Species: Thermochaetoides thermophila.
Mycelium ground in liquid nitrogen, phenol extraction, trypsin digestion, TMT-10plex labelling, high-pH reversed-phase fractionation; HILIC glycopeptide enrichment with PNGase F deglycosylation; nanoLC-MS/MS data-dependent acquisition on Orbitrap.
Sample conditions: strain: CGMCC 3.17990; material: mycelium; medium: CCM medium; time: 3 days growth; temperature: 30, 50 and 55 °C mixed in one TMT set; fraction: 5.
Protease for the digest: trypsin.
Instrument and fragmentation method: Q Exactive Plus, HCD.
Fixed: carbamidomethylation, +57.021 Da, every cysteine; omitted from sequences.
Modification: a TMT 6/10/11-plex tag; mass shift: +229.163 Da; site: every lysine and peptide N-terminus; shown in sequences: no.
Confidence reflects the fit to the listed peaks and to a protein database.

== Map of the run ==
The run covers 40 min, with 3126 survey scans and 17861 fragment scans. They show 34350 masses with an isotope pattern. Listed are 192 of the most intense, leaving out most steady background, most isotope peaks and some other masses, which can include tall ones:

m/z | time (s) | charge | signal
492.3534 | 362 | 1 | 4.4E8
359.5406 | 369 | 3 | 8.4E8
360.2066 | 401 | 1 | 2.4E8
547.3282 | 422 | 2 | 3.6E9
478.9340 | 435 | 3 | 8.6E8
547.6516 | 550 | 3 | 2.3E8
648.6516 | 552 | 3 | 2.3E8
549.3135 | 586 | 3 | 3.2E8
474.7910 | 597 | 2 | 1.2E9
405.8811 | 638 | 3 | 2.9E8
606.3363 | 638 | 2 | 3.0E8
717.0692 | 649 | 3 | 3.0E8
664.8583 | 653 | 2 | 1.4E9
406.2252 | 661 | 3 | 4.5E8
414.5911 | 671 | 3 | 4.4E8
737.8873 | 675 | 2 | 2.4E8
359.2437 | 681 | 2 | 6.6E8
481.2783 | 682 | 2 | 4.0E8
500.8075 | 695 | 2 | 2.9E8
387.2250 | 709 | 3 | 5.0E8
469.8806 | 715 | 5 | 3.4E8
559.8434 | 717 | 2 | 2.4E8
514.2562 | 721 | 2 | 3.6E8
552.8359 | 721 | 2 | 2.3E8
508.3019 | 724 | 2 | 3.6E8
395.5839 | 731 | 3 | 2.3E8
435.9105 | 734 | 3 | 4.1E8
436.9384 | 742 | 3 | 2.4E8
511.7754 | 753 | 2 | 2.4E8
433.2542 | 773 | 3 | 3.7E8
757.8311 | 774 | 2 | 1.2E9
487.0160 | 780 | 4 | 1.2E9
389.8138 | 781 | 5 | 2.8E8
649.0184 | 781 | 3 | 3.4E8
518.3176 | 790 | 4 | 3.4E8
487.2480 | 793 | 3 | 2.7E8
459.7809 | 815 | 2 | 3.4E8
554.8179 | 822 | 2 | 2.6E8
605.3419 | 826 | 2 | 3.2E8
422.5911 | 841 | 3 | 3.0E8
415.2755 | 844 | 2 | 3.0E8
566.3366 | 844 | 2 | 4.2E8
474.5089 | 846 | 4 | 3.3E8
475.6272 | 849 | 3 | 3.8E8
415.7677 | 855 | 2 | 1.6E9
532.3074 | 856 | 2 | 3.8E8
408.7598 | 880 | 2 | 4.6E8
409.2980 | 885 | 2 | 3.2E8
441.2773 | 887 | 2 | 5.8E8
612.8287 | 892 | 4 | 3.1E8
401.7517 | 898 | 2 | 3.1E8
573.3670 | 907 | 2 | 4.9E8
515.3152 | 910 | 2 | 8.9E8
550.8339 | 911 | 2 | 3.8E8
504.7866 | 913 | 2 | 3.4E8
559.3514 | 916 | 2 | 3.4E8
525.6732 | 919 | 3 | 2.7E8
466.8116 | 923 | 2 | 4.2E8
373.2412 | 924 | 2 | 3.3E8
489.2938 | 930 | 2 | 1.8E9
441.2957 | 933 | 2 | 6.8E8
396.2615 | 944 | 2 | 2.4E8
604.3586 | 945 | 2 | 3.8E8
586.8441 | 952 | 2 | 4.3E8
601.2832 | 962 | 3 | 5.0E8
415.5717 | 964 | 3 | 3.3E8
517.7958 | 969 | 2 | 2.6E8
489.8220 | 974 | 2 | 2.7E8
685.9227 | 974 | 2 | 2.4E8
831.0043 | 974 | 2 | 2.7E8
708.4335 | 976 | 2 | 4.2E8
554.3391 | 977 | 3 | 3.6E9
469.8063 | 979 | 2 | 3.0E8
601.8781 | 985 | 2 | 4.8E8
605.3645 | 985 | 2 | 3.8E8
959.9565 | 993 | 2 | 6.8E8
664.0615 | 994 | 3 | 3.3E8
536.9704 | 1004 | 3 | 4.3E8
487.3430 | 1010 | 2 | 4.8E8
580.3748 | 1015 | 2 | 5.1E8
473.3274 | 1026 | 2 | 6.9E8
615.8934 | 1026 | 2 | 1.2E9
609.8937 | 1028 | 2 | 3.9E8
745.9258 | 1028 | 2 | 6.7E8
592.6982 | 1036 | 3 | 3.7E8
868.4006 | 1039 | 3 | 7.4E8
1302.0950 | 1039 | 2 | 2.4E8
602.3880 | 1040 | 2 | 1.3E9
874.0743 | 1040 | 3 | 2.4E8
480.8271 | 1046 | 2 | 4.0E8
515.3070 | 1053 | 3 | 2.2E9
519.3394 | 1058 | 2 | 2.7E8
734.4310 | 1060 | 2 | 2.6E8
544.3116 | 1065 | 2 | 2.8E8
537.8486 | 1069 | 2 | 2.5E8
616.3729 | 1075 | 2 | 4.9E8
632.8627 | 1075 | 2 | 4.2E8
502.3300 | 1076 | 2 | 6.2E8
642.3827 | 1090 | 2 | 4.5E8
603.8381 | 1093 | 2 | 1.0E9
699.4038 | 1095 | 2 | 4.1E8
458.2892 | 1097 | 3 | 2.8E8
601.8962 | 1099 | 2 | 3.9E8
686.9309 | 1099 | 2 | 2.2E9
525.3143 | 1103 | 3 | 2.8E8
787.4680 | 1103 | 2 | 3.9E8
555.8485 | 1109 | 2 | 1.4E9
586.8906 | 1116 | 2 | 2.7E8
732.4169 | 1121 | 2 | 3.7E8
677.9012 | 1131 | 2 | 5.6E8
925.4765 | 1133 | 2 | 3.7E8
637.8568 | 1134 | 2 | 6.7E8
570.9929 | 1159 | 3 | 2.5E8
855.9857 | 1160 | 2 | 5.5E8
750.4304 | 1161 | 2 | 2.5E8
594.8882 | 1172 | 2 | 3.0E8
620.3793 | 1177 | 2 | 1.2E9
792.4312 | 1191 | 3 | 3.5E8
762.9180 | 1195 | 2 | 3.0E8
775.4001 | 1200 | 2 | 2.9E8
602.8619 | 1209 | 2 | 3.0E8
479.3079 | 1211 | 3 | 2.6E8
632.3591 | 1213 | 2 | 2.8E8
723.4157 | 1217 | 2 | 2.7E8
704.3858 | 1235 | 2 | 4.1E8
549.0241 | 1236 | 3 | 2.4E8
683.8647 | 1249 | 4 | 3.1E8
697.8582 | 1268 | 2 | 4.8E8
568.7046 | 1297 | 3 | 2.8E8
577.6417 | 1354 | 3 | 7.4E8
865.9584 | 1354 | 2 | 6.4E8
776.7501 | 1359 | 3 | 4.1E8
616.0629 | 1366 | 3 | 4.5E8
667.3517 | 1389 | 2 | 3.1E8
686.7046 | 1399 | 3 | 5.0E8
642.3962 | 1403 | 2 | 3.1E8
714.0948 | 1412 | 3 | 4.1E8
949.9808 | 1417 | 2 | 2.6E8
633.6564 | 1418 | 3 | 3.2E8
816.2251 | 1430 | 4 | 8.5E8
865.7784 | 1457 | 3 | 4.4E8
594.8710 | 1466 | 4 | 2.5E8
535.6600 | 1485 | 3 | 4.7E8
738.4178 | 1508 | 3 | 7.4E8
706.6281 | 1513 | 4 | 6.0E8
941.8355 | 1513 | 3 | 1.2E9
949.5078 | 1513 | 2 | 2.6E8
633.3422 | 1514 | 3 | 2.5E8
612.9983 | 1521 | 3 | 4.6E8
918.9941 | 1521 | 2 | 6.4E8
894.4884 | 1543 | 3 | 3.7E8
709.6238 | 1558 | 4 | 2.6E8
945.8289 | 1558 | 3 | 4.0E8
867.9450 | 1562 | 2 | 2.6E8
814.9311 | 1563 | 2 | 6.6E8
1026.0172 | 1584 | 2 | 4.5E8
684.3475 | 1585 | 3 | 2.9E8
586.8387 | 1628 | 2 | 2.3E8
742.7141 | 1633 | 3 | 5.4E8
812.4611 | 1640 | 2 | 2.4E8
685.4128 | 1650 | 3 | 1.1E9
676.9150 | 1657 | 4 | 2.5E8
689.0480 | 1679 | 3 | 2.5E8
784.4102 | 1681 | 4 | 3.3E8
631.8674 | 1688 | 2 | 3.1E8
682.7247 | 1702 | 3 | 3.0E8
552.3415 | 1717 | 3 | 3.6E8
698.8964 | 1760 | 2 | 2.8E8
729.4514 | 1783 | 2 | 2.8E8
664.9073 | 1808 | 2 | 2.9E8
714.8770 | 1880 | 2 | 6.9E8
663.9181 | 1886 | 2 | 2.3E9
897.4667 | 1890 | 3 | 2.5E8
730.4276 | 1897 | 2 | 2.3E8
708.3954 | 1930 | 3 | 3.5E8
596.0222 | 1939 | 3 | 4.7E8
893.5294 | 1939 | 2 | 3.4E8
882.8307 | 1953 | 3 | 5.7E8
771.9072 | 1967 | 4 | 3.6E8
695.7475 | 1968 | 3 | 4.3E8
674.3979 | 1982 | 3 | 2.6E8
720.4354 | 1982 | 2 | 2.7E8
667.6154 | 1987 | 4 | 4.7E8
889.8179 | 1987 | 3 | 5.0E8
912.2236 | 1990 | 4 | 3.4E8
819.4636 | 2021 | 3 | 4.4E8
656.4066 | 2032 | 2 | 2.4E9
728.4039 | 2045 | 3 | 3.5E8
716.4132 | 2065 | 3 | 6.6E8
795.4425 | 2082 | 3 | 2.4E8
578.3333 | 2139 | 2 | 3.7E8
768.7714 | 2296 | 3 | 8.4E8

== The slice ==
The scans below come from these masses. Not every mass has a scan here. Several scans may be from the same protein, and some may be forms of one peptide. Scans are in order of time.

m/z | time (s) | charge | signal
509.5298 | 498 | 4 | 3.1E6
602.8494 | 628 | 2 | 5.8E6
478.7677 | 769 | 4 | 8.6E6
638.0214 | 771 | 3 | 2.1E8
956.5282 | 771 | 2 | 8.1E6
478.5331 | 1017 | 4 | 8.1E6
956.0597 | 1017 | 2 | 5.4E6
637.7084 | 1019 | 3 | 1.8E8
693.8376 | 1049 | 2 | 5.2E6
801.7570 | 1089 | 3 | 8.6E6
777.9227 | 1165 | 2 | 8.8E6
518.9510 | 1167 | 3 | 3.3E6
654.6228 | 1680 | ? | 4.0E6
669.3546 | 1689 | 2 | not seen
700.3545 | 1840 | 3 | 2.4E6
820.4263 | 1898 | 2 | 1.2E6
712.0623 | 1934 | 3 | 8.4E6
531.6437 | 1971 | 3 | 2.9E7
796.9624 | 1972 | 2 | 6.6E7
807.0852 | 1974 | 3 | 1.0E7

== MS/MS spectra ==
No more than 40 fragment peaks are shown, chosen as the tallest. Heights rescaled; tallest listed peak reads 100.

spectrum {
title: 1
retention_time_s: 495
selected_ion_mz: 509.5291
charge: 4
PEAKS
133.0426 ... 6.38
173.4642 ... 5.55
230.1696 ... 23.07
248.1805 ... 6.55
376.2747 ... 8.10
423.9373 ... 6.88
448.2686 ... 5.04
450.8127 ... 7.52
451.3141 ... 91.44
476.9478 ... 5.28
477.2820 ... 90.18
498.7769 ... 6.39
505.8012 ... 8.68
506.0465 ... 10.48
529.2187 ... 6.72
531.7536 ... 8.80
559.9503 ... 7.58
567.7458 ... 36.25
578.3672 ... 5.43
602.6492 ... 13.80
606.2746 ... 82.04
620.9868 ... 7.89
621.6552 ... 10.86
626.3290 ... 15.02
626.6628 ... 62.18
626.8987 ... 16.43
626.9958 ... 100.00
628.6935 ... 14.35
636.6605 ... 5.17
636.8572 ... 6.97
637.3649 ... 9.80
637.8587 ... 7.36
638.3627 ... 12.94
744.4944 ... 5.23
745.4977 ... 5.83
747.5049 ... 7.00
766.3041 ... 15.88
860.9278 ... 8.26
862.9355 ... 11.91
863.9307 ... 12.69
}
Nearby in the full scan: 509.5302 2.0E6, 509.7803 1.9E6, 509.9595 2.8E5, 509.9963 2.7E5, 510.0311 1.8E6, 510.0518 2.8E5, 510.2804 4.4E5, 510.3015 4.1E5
Peak assignments: 133.04 imm C(cam), 230.17 cleaved tag, 376.27 y1, 423.94 y7^3, 451.31 y4^2, 477.28 y8^3, 529.22 int(DCPR), 567.75 b7^2, 578.37 y6-NH3^2, 606.27 b3, 766.30 b4
Top hit: CTDCPRDPAKK
Certainty: about even, 55%
Not ruled out: other [about even, 45%]
Source protein: Uncharacterized protein (CTHT_0034390, G0S669, Chaetomium thermophilum), if the peptide is right

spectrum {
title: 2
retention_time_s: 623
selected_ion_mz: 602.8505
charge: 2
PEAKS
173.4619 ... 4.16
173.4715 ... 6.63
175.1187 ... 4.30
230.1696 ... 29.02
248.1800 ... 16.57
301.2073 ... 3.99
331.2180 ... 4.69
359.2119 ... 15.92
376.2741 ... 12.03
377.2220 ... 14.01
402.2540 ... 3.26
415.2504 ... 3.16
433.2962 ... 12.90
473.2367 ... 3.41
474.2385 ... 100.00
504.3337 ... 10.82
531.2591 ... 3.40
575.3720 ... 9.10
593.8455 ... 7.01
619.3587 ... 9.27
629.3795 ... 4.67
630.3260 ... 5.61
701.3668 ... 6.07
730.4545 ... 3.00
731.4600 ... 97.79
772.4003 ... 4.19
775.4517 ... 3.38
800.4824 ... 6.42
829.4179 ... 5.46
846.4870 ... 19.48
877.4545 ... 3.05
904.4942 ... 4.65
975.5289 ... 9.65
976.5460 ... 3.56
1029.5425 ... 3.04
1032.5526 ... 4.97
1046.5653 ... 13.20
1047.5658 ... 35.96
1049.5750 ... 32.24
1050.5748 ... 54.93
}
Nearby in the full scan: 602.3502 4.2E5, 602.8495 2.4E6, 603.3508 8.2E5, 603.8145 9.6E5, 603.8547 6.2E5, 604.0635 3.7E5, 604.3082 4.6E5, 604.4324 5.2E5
Peak assignments: 230.17 cleaved tag, 331.22 a1, 359.21 b1, 376.27 y1, 433.30 y2, 474.24 b2, 504.33 y3, 531.26 b3, 575.37 y4, 593.85 precursor-H2O^2, 630.33 b4, 701.37 b5, 731.46 y6, 772.40 b6, 829.42 b7, 846.49 y7
Top hit: EN(deam)GVAAGK
Certainty: almost certain, 99%
Not ruled out: none
Source protein: 26S proteasome regulatory subunit-like protein (CTHT_0005020, G0RY12, Chaetomium thermophilum)

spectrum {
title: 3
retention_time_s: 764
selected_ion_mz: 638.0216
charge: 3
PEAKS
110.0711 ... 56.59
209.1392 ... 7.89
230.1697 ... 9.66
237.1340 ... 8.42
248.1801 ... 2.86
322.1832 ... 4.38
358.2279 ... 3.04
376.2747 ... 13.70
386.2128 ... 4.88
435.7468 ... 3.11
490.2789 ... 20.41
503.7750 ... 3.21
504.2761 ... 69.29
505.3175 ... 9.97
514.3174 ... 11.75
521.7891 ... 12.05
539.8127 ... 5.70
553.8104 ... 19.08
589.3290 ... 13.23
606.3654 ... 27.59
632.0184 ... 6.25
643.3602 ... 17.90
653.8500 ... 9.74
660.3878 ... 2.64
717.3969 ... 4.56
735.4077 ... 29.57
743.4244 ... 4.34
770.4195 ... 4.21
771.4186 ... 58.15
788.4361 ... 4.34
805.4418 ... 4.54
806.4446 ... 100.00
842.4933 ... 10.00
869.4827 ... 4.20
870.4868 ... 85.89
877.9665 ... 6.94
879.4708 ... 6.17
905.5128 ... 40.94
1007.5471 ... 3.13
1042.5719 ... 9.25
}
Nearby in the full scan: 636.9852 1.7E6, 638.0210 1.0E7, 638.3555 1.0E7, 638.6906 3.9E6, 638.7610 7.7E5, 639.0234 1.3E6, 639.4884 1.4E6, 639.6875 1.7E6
Peak assignments: 110.07 imm H, 209.14 int(VH-CO), 230.17 cleaved tag, 237.13 int(VH), 358.23 b1, 376.27 y1, 504.28 b7^2, 505.32 y2, 514.32 b3, 521.79 y7^2, 553.81 b8^2, 589.33 b9^2, 606.37 y3, 632.02 precursor-H2O^3, 643.36 b4, 653.85 b10^2, 717.40 y4-H2O, 735.41 y4, 743.42 a5, 771.42 b5, 788.44 y5-H2O, 806.44 y5, 842.49 a6, 870.49 b6, 905.51 y6, 1007.55 b7, 1042.57 y7
Top hit: QGVEQVHVAETEK
Certainty: almost certain, 99%
Not ruled out: none
Source protein: 2,3-bisphosphoglycerate-independent phosphoglycerate mutase (CTHT_0016420, G0S293, Chaetomium thermophilum)

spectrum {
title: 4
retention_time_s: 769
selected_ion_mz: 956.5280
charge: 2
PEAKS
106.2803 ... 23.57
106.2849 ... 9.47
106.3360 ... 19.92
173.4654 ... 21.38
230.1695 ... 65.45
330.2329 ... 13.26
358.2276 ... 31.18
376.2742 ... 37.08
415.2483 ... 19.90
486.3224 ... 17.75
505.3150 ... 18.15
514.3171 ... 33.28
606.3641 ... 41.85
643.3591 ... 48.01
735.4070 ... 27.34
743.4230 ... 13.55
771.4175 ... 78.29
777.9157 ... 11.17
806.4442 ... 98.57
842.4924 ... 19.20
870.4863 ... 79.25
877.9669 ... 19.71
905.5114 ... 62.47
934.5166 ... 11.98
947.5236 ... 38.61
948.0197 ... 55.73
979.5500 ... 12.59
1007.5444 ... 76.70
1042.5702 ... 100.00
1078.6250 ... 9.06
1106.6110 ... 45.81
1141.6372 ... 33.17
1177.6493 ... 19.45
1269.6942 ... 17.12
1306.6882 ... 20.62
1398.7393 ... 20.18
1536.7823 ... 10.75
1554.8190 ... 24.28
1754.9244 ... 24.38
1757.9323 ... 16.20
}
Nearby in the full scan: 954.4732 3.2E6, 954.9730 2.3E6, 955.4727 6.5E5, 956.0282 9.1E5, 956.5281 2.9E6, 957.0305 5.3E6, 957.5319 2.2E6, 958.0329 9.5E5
Same neutral mass as scan 3, at another charge and at about the same time. The peaks in common include that scan's b7, y1, y2, y3, y4, y5, y6 and y7.
Peak assignments: 230.17 cleaved tag, 330.23 a1, 358.23 b1, 376.27 y1, 415.25 b2, 486.32 a3, 505.32 y2, 514.32 b3, 606.36 y3, 643.36 b4, 735.41 y4, 743.42 a5, 771.42 b5, 777.92 y12^2, 806.44 y5, 842.49 a6, 870.49 b6, 905.51 y6, 947.52 precursor-H2O^2, 948.02 precursor-NH3^2, 979.55 a7, 1007.54 b7, 1042.57 y7, 1106.61 b8, 1141.64 y8, 1177.65 b9, 1269.69 y9, 1306.69 b10, 1398.74 y10, 1536.78 b12, 1554.82 y12
Top hit: QGVEQVHVAETEK
Certainty: almost certain, 99%
Not ruled out: none
Source protein: 2,3-bisphosphoglycerate-independent phosphoglycerate mutase (CTHT_0016420, G0S293, Chaetomium thermophilum)

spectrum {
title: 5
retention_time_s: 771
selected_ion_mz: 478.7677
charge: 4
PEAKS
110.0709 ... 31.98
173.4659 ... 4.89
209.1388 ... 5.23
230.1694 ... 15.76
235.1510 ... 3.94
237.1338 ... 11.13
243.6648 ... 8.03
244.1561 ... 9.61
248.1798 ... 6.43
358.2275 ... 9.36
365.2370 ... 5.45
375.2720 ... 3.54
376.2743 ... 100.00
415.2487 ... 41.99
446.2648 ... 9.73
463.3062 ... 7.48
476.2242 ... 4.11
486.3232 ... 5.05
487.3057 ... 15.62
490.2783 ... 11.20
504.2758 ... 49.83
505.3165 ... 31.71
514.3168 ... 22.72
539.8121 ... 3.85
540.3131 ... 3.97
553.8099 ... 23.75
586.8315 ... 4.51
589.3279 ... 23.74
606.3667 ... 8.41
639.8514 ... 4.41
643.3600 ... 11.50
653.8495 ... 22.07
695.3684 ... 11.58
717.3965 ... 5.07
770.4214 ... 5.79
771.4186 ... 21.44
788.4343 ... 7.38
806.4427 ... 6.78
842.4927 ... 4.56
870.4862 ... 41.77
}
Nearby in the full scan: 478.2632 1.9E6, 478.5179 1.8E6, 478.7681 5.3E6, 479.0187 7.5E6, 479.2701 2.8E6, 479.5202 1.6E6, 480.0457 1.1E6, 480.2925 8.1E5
The same neutral mass as scan 4, in a different charge state and at about the same time. Recurring here: scan 4's b3, b4, b5, b6, y1, y2, y3 and y5.
Peak assignments: 110.07 imm H, 209.14 int(VH-CO), 230.17 cleaved tag, 237.13 int(VH), 244.16 y2-H2O^2, 358.23 b1, 376.27 y1, 415.25 b2, 486.32 a3, 487.31 y2-H2O, 504.28 b7^2, 505.32 y2, 514.32 b3, 553.81 b8^2, 589.33 b9^2, 606.37 y3, 643.36 b4, 653.85 b10^2, 695.37 b11-H2O^2, 717.40 y4-H2O, 771.42 b5, 788.43 y5-H2O, 806.44 y5, 842.49 a6, 870.49 b6
Top hit: QGVEQVHVAETEK
Certainty: almost certain, 99%
Not ruled out: none
Source protein: 2,3-bisphosphoglycerate-independent phosphoglycerate mutase (CTHT_0016420, G0S293, Chaetomium thermophilum)

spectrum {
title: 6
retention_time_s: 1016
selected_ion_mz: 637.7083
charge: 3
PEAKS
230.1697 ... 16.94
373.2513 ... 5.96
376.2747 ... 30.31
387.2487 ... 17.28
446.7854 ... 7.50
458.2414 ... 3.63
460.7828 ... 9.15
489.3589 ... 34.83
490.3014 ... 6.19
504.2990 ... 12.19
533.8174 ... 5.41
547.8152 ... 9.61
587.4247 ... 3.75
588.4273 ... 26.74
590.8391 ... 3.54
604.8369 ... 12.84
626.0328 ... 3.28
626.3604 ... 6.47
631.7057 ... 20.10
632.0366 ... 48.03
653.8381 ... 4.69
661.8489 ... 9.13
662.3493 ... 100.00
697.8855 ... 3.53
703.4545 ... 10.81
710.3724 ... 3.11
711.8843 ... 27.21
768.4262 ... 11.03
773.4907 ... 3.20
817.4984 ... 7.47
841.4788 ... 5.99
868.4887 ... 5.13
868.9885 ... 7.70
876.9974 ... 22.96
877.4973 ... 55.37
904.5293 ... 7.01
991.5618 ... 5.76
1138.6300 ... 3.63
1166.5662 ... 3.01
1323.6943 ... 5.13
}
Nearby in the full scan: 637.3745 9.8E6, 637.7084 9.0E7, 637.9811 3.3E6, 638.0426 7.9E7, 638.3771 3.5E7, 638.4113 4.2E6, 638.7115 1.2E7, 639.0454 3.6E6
Peak assignments: 230.17 cleaved tag, 376.27 y1, 387.25 b3^2, 460.78 b4^2, 489.36 y2, 504.30 b5^2, 547.82 b6^2, 587.42 b1, 588.43 y3, 604.84 b7^2, 631.71 precursor-H2O^3, 632.04 precursor-NH3^3, 653.84 b8-NH3^2, 662.35 b8^2, 703.45 y4, 711.88 b9^2, 768.43 b10^2, 773.49 b3, 817.50 y5, 904.53 y6, 991.56 y7, 1138.63 y8, 1323.69 b8
Top hit: KGEFSSNDVIK
Certainty: almost certain, 99%
Not ruled out: none
Source protein: 2,3-bisphosphoglycerate-independent phosphoglycerate mutase (CTHT_0016420, G0S293, Chaetomium thermophilum)

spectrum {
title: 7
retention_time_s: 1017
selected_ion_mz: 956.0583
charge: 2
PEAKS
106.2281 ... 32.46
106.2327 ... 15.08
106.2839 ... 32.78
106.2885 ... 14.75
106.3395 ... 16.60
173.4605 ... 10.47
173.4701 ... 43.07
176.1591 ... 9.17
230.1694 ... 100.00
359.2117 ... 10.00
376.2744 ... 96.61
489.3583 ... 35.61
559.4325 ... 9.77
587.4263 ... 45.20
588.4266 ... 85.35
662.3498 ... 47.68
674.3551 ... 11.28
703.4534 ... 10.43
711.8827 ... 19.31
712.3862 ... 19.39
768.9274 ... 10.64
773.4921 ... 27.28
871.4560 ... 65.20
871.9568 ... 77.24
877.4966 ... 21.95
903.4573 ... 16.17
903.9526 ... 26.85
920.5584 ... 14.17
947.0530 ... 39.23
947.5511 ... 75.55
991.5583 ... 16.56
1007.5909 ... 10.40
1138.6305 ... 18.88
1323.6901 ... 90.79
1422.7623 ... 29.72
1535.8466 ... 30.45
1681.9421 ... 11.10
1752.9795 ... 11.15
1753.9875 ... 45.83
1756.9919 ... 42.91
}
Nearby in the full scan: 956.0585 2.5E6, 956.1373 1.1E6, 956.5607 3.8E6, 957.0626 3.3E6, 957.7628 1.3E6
The same neutral mass as scan 6, at another charge and at about the same time. Shared peaks include that scan's b8^2, b9^2, y1, y2, y3, y4, y7 and y8.
Peak assignments: 230.17 cleaved tag, 376.27 y1, 489.36 y2, 559.43 a1, 587.43 b1, 588.43 y3, 662.35 b8^2, 703.45 y4, 711.88 b9^2, 712.39 b9^2 M+1, 773.49 b3, 920.56 b4, 947.05 precursor-H2O^2, 947.55 precursor-NH3^2, 991.56 y7, 1007.59 b5, 1138.63 y8, 1323.69 b8, 1422.76 b9, 1535.85 b10
Top hit: KGEFSSNDVIK
Certainty: almost certain, 99%
Not ruled out: none
Source protein: 2,3-bisphosphoglycerate-independent phosphoglycerate mutase (CTHT_0016420, G0S293, Chaetomium thermophilum)

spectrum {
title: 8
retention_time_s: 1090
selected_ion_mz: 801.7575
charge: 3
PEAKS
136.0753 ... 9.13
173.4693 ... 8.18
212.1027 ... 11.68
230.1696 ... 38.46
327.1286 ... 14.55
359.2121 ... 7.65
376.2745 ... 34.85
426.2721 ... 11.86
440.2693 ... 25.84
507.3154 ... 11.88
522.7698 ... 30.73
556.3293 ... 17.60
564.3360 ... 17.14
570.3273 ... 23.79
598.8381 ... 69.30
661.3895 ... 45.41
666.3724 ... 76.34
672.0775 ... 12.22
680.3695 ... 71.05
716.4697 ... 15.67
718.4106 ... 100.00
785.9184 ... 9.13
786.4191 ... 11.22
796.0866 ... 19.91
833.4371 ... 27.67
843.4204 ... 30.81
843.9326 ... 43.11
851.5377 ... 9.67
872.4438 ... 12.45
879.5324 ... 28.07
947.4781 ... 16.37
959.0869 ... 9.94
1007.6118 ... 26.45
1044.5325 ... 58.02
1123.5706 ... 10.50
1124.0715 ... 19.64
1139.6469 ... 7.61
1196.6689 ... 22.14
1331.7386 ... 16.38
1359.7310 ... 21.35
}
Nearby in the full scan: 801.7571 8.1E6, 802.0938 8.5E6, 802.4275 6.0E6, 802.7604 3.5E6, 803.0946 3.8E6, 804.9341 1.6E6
Peak assignments: 136.08 imm Y, 212.10 int(PN), 230.17 cleaved tag, 327.13 int(PND), 359.21 b1, 376.27 y1, 440.27 b3^2, 507.32 y2, 522.77 y8^2, 564.34 y3, 570.33 b5^2, 598.84 b6^2, 661.39 y4, 680.37 b7^2, 716.47 b2, 718.41 y5, 785.92 b9^2, 786.42 b9^2 M+1, 796.09 precursor-NH3^3, 833.44 y6, 851.54 a3, 879.53 b3, 947.48 y7, 1044.53 y8, 1139.65 b5, 1196.67 b6, 1331.74 a7, 1359.73 b7
Top hit: EKYPYGYPNDGPGMK
Certainty: almost certain, 99%
Not ruled out: none
Source protein: Uncharacterized protein (CTHT_0034390, G0S669, Chaetomium thermophilum)

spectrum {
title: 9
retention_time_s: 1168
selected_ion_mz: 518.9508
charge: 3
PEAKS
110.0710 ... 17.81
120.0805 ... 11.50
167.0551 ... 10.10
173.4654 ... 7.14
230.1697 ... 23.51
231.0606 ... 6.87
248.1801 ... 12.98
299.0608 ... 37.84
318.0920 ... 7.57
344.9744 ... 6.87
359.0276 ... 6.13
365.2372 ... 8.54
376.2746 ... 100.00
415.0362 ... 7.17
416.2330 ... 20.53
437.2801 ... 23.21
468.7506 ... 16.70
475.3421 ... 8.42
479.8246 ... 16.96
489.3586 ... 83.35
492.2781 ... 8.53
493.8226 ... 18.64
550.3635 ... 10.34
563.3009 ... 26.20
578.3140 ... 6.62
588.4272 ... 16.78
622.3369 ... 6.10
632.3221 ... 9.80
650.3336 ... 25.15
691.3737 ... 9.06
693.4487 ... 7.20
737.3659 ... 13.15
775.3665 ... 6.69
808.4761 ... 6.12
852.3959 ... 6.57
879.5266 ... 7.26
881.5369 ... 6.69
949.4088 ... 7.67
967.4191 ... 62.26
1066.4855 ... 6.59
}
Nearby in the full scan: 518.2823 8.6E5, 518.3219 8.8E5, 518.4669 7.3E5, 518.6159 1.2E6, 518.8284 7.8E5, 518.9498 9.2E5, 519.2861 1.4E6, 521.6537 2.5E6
Against scan 7, this peptide measures about 356.27 Da lighter. Recurring here: scan 7's y1, y2 and y3. Shifted by that mass: that scan's b8 to 967.42 (b7 here), b9 to 1066.49 (b8 here).
Peak assignments: 120.08 imm F, 230.17 cleaved tag, 231.06 int(N(deam)D), 318.09 int(SN(deam)D), 376.27 y1, 416.23 b2, 489.36 y2, 563.30 b3, 588.43 y3, 622.34 a4, 632.32 b4-H2O, 650.33 b4, 737.37 b5, 852.40 b6, 949.41 b7-H2O, 967.42 b7, 1066.49 b8
Top hit: GEFSSN(deam)DVIK
Certainty: almost certain, 98%
Not ruled out: none
Source protein: 2,3-bisphosphoglycerate-independent phosphoglycerate mutase (CTHT_0016420, G0S293, Chaetomium thermophilum)

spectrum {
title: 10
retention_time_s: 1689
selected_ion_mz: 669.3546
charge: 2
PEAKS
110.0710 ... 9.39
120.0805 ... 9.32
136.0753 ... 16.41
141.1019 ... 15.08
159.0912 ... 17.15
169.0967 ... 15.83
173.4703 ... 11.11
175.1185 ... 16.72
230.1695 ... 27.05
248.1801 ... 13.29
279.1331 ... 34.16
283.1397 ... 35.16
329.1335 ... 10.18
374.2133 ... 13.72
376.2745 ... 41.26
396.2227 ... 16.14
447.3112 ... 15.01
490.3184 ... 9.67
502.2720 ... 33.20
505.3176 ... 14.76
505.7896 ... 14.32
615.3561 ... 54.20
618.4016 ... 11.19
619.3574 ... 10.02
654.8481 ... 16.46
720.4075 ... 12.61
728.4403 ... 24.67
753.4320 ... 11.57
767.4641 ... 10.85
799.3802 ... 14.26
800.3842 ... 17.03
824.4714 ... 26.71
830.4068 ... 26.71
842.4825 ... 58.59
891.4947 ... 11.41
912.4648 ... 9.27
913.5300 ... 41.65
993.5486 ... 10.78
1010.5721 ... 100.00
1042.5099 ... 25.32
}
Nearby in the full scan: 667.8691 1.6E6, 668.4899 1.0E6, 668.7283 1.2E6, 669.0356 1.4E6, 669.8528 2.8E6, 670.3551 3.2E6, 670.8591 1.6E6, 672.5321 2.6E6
Peak assignments: 120.08 imm F, 175.12 y1, 230.17 cleaved tag, 283.14 y4^2
Top hit: LIDMADFQR
Certainty: highly likely, 90%
Not ruled out: none
Source protein: Zinc finger domain-containing protein (CTHT_0005220, G0RY32, Chaetomium thermophilum)

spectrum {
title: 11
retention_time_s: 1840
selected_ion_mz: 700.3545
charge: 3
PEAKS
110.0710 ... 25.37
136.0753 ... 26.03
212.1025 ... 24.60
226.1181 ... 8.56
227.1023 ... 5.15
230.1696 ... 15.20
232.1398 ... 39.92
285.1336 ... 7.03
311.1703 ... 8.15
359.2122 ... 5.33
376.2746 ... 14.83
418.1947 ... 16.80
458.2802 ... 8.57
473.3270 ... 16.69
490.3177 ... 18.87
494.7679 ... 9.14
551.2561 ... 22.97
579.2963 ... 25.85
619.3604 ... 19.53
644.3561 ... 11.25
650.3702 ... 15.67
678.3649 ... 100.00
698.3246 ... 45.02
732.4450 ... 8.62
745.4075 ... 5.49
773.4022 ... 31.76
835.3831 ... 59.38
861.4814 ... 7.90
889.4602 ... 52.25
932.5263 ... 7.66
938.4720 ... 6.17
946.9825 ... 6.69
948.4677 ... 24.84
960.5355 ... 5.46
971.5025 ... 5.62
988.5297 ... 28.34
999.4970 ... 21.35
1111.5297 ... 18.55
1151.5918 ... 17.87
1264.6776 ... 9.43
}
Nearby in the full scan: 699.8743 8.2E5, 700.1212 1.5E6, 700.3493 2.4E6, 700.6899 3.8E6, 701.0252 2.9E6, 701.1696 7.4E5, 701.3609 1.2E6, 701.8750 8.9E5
Peak assignments: 110.07 imm H, 136.08 imm Y, 212.10 int(PN), 230.17 cleaved tag, 232.14 y2, 285.13 int(HF), 311.17 int(VPN), 359.21 b1, 418.19 y7^2, 551.26 y5, 579.30 b3, 650.37 a4, 678.36 b4, 698.32 y6, 835.38 y7, 889.46 b6, 948.47 y8, 960.54 a7, 971.50 b7-NH3, 988.53 b7, 1111.53 y9, 1151.59 b8, 1264.68 b9
Top hit: EYGVPNVYIHFFGDGR
Certainty: almost certain, 99%
Not ruled out: none
Source protein: 2,3-bisphosphoglycerate-independent phosphoglycerate mutase (CTHT_0016420, G0S293, Chaetomium thermophilum)

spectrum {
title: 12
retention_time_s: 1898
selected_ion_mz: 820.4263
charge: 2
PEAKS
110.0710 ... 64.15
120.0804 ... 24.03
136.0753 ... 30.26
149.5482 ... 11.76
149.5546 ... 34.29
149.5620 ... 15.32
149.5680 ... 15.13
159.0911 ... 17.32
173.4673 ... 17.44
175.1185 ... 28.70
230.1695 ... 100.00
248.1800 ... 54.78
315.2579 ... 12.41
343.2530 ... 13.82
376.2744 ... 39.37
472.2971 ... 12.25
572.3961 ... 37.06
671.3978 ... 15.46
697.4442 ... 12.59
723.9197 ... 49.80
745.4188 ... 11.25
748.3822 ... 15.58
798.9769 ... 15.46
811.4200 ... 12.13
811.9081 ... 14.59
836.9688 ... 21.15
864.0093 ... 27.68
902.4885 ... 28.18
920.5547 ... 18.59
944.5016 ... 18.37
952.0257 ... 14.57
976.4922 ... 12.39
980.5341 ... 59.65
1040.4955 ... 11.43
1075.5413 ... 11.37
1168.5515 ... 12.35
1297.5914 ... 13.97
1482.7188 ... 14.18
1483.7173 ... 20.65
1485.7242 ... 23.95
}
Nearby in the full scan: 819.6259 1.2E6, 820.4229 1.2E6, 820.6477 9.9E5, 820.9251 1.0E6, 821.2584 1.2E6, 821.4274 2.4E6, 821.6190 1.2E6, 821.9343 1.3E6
Peak assignments: 136.08 imm Y, 159.09 imm W, 175.12 y1, 230.17 cleaved tag, 315.26 a1, 343.25 b1, 472.30 b2, 811.42 precursor-H2O^2, 811.91 precursor-NH3^2, 944.50 b6, 1040.50 y8, 1075.54 b7, 1168.55 y9, 1297.59 y10
Top hit: LEQAWSMYLNR
Certainty: almost certain, 99%
Not ruled out: none
Source protein: Uncharacterized protein (CTHT_0055730, G0SC32, Chaetomium thermophilum)

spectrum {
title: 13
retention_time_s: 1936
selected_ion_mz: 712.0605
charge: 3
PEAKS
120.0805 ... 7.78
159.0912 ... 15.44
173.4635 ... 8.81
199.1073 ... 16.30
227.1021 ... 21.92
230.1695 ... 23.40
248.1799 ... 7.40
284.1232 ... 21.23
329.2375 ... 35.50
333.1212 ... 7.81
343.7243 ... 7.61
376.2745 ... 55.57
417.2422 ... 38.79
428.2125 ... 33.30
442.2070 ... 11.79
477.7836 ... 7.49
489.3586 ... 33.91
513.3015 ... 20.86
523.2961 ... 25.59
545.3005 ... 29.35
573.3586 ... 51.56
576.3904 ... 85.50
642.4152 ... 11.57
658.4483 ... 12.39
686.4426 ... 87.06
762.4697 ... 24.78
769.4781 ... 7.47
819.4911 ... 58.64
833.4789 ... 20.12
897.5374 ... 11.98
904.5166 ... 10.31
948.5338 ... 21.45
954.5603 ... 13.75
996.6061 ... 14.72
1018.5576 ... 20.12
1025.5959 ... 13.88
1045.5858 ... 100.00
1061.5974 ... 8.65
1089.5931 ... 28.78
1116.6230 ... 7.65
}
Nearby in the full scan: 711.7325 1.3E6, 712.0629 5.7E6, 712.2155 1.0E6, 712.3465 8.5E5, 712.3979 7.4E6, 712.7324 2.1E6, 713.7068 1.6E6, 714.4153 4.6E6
Peak assignments: 120.08 imm F, 159.09 imm W, 199.11 int(PE-CO), 227.10 int(PE), 230.17 cleaved tag, 284.12 int(PEG), 329.24 b1, 333.12 int(M(ox)AN), 376.27 y1, 489.36 y2, 523.30 y7^2, 573.36 b3, 576.39 y3, 658.45 a4, 686.44 b4, 762.47 y4, 769.48 b5-CH4SO, 819.49 y5, 833.48 b5, 904.52 b6, 948.53 y6, 954.56 b7-CH4SO, 1018.56 b7, 1025.60 b8-CH4SO, 1045.59 y7, 1061.60 a8, 1089.59 b8, 1116.62 y8
Top hit: VPFIM(ox)ANAPEGWSLK
Certainty: almost certain, 99%
Not ruled out: none
Source protein: 2,3-bisphosphoglycerate-independent phosphoglycerate mutase (CTHT_0016420, G0S293, Chaetomium thermophilum)

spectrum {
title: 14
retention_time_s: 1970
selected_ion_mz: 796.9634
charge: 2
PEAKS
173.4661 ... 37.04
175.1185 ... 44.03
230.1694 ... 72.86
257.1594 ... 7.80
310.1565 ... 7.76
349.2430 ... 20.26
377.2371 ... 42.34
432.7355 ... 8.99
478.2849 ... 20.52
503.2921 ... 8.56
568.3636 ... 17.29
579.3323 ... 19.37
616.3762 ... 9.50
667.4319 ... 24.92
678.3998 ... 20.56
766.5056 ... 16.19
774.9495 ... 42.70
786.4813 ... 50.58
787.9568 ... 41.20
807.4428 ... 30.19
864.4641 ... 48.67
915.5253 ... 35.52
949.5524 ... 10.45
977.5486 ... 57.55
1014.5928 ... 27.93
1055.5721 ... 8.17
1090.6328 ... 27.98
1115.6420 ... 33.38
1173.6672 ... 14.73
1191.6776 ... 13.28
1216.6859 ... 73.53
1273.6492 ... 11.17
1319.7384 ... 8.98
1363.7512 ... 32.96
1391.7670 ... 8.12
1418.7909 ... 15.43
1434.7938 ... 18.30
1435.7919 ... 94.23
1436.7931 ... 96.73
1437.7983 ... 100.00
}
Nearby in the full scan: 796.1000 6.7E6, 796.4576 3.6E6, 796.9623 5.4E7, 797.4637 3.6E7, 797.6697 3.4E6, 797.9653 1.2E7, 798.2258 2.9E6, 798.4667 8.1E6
Peak assignments: 175.12 y1, 230.17 cleaved tag, 257.16 y2-NH3, 349.24 a1, 377.24 b1, 478.28 b2, 503.29 y4, 579.33 b3, 616.38 y5, 678.40 b4, 786.48 y7, 787.96 precursor-H2O^2, 807.44 b5, 864.46 b6, 915.53 y8, 949.55 a7, 977.55 b7, 1014.59 y9, 1090.63 b8, 1115.64 y10, 1173.67 b9-H2O, 1191.68 b9, 1216.69 y11, 1319.74 b10
Top hit: FTTVEGLLTQVR
Certainty: almost certain, 99%
Not ruled out: none
Source protein: Zinc finger domain-containing protein (CTHT_0005220, G0RY32, Chaetomium thermophilum)

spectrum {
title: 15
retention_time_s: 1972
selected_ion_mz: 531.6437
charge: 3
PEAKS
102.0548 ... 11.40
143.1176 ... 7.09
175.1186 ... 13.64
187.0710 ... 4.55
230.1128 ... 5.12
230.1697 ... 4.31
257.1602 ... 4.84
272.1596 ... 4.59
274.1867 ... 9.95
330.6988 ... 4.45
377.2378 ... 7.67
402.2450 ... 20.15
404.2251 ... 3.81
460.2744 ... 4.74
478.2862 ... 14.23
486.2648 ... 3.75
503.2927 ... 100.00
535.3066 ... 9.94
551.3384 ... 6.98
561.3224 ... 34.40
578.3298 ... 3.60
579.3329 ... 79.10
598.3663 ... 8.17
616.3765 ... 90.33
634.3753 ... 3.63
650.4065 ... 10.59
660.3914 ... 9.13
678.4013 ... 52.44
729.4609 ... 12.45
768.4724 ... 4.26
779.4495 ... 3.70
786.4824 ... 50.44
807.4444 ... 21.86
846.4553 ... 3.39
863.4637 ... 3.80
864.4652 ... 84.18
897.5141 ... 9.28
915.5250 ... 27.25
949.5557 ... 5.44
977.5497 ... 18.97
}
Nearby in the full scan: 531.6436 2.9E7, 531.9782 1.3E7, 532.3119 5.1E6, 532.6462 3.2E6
The same neutral mass as scan 14, at another charge and at about the same time. Shared peaks include scan 14's b5, b6, b7, y1, y4, y5, y7 and y8.
Peak assignments: 102.05 imm E, 175.12 y1, 187.07 int(EG), 230.11 int(TQ), 230.17 cleaved tag, 257.16 y2-NH3, 274.19 y2, 377.24 b1, 402.25 y3, 460.27 b2-H2O, 478.29 b2, 486.26 y4-NH3, 503.29 y4, 551.34 a3, 561.32 b3-H2O, 579.33 b3, 598.37 y5-H2O, 616.38 y5, 650.41 a4, 660.39 b4-H2O, 678.40 b4, 729.46 y6, 768.47 y7-H2O, 779.45 a5, 786.48 y7, 807.44 b5, 846.46 b6-H2O, 864.47 b6, 897.51 y8-H2O, 915.53 y8, 949.56 a7, 977.55 b7
Top hit: FTTVEGLLTQVR
Certainty: almost certain, 99%
Not ruled out: none
Source protein: Zinc finger domain-containing protein (CTHT_0005220, G0RY32, Chaetomium thermophilum)

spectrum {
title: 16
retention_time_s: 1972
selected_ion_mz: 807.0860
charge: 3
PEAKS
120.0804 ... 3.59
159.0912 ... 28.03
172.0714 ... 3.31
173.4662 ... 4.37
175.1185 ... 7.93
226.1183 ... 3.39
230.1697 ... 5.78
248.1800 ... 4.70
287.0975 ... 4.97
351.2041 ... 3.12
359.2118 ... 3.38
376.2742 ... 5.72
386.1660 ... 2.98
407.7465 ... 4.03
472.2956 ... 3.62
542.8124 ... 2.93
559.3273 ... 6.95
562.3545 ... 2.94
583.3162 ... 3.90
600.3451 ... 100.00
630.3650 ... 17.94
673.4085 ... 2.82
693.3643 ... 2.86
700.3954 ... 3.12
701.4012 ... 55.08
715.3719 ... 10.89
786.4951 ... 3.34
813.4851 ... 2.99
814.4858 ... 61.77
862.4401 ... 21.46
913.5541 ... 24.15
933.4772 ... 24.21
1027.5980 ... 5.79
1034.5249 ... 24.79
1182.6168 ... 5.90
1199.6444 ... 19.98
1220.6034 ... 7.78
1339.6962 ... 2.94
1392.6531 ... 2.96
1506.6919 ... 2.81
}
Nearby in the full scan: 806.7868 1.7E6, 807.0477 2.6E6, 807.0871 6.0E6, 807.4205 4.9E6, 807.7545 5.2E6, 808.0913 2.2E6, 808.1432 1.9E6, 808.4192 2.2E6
Peak assignments: 120.08 imm F, 159.09 imm W, 172.07 int(NG), 175.12 y1, 226.12 int(PQ), 230.17 cleaved tag, 287.10 int(NGD), 359.21 b1, 386.17 int(VNGD), 472.30 b2, 559.33 b3, 583.32 y5-NH3, 600.35 y5, 630.37 b4, 673.41 a5, 701.40 b5, 715.37 y6, 786.50 a6, 814.49 b6, 862.44 y7, 913.55 b7, 933.48 y8, 1027.60 b8, 1034.52 y9, 1182.62 b10-NH3, 1199.64 b10, 1220.60 y10, 1392.65 y12, 1506.69 y13
Top hit: ELSAALVNGDWTAFDPQTVR
Certainty: almost certain, 99%
Not ruled out: none
Source protein: Putative calcium ion binding protein (CTHT_0009800, G0S0F1, Chaetomium thermophilum)

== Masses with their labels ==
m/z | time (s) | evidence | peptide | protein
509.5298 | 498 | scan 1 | CTDCPRDPAKK (uncertain) | Uncharacterized protein (G0S669), if the peptide is right
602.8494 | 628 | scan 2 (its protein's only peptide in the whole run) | EN(deam)GVAAGK | 26S proteasome regulatory subunit-like protein (G0RY12) (rests on one peptide)
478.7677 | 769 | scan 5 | QGVEQVHVAETEK | 2,3-bisphosphoglycerate-independent phosphoglycerate mutase (G0S293)
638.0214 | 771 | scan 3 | QGVEQVHVAETEK | 2,3-bisphosphoglycerate-independent phosphoglycerate mutase (G0S293)
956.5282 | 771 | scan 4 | QGVEQVHVAETEK | 2,3-bisphosphoglycerate-independent phosphoglycerate mutase (G0S293)
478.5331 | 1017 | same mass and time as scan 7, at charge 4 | KGEFSSNDVIK | 2,3-bisphosphoglycerate-independent phosphoglycerate mutase (G0S293)
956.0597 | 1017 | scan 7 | KGEFSSNDVIK | 2,3-bisphosphoglycerate-independent phosphoglycerate mutase (G0S293)
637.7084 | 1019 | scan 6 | KGEFSSNDVIK | 2,3-bisphosphoglycerate-independent phosphoglycerate mutase (G0S293)
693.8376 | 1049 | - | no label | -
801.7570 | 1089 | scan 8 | EKYPYGYPNDGPGMK | Uncharacterized protein (G0S669)
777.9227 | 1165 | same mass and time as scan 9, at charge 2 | GEFSSN(deam)DVIK | 2,3-bisphosphoglycerate-independent phosphoglycerate mutase (G0S293)
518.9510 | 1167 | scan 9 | GEFSSN(deam)DVIK | 2,3-bisphosphoglycerate-independent phosphoglycerate mutase (G0S293)
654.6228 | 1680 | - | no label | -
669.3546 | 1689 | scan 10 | LIDMADFQR | Zinc finger domain-containing protein (G0RY32)
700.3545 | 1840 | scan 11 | EYGVPNVYIHFFGDGR | 2,3-bisphosphoglycerate-independent phosphoglycerate mutase (G0S293)
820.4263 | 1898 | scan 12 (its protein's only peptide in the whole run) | LEQAWSMYLNR | Uncharacterized protein (G0SC32) (rests on one peptide)
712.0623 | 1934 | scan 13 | VPFIM(ox)ANAPEGWSLK | 2,3-bisphosphoglycerate-independent phosphoglycerate mutase (G0S293)
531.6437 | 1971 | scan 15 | FTTVEGLLTQVR | Zinc finger domain-containing protein (G0RY32)
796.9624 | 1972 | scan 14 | FTTVEGLLTQVR | Zinc finger domain-containing protein (G0RY32)
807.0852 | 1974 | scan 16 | ELSAALVNGDWTAFDPQTVR | Putative calcium ion binding protein (G0S0F1)

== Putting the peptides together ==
- Scans 3, 4, 5, 6, 7, 9, 11 and 13: 5 peptides of 2,3-bisphosphoglycerate-independent phosphoglycerate mutase (CTHT_0016420, G0S293, Chaetomium thermophilum). These scans cover residues 93-103, 143-158, 323-335 and 471-485 of its 519 residues.
- Scans 10, 14 and 15: 2 peptides of Zinc finger domain-containing protein (CTHT_0005220, G0RY32, Chaetomium thermophilum). These scans cover residues 91-99 and 334-345 of its 468 residues.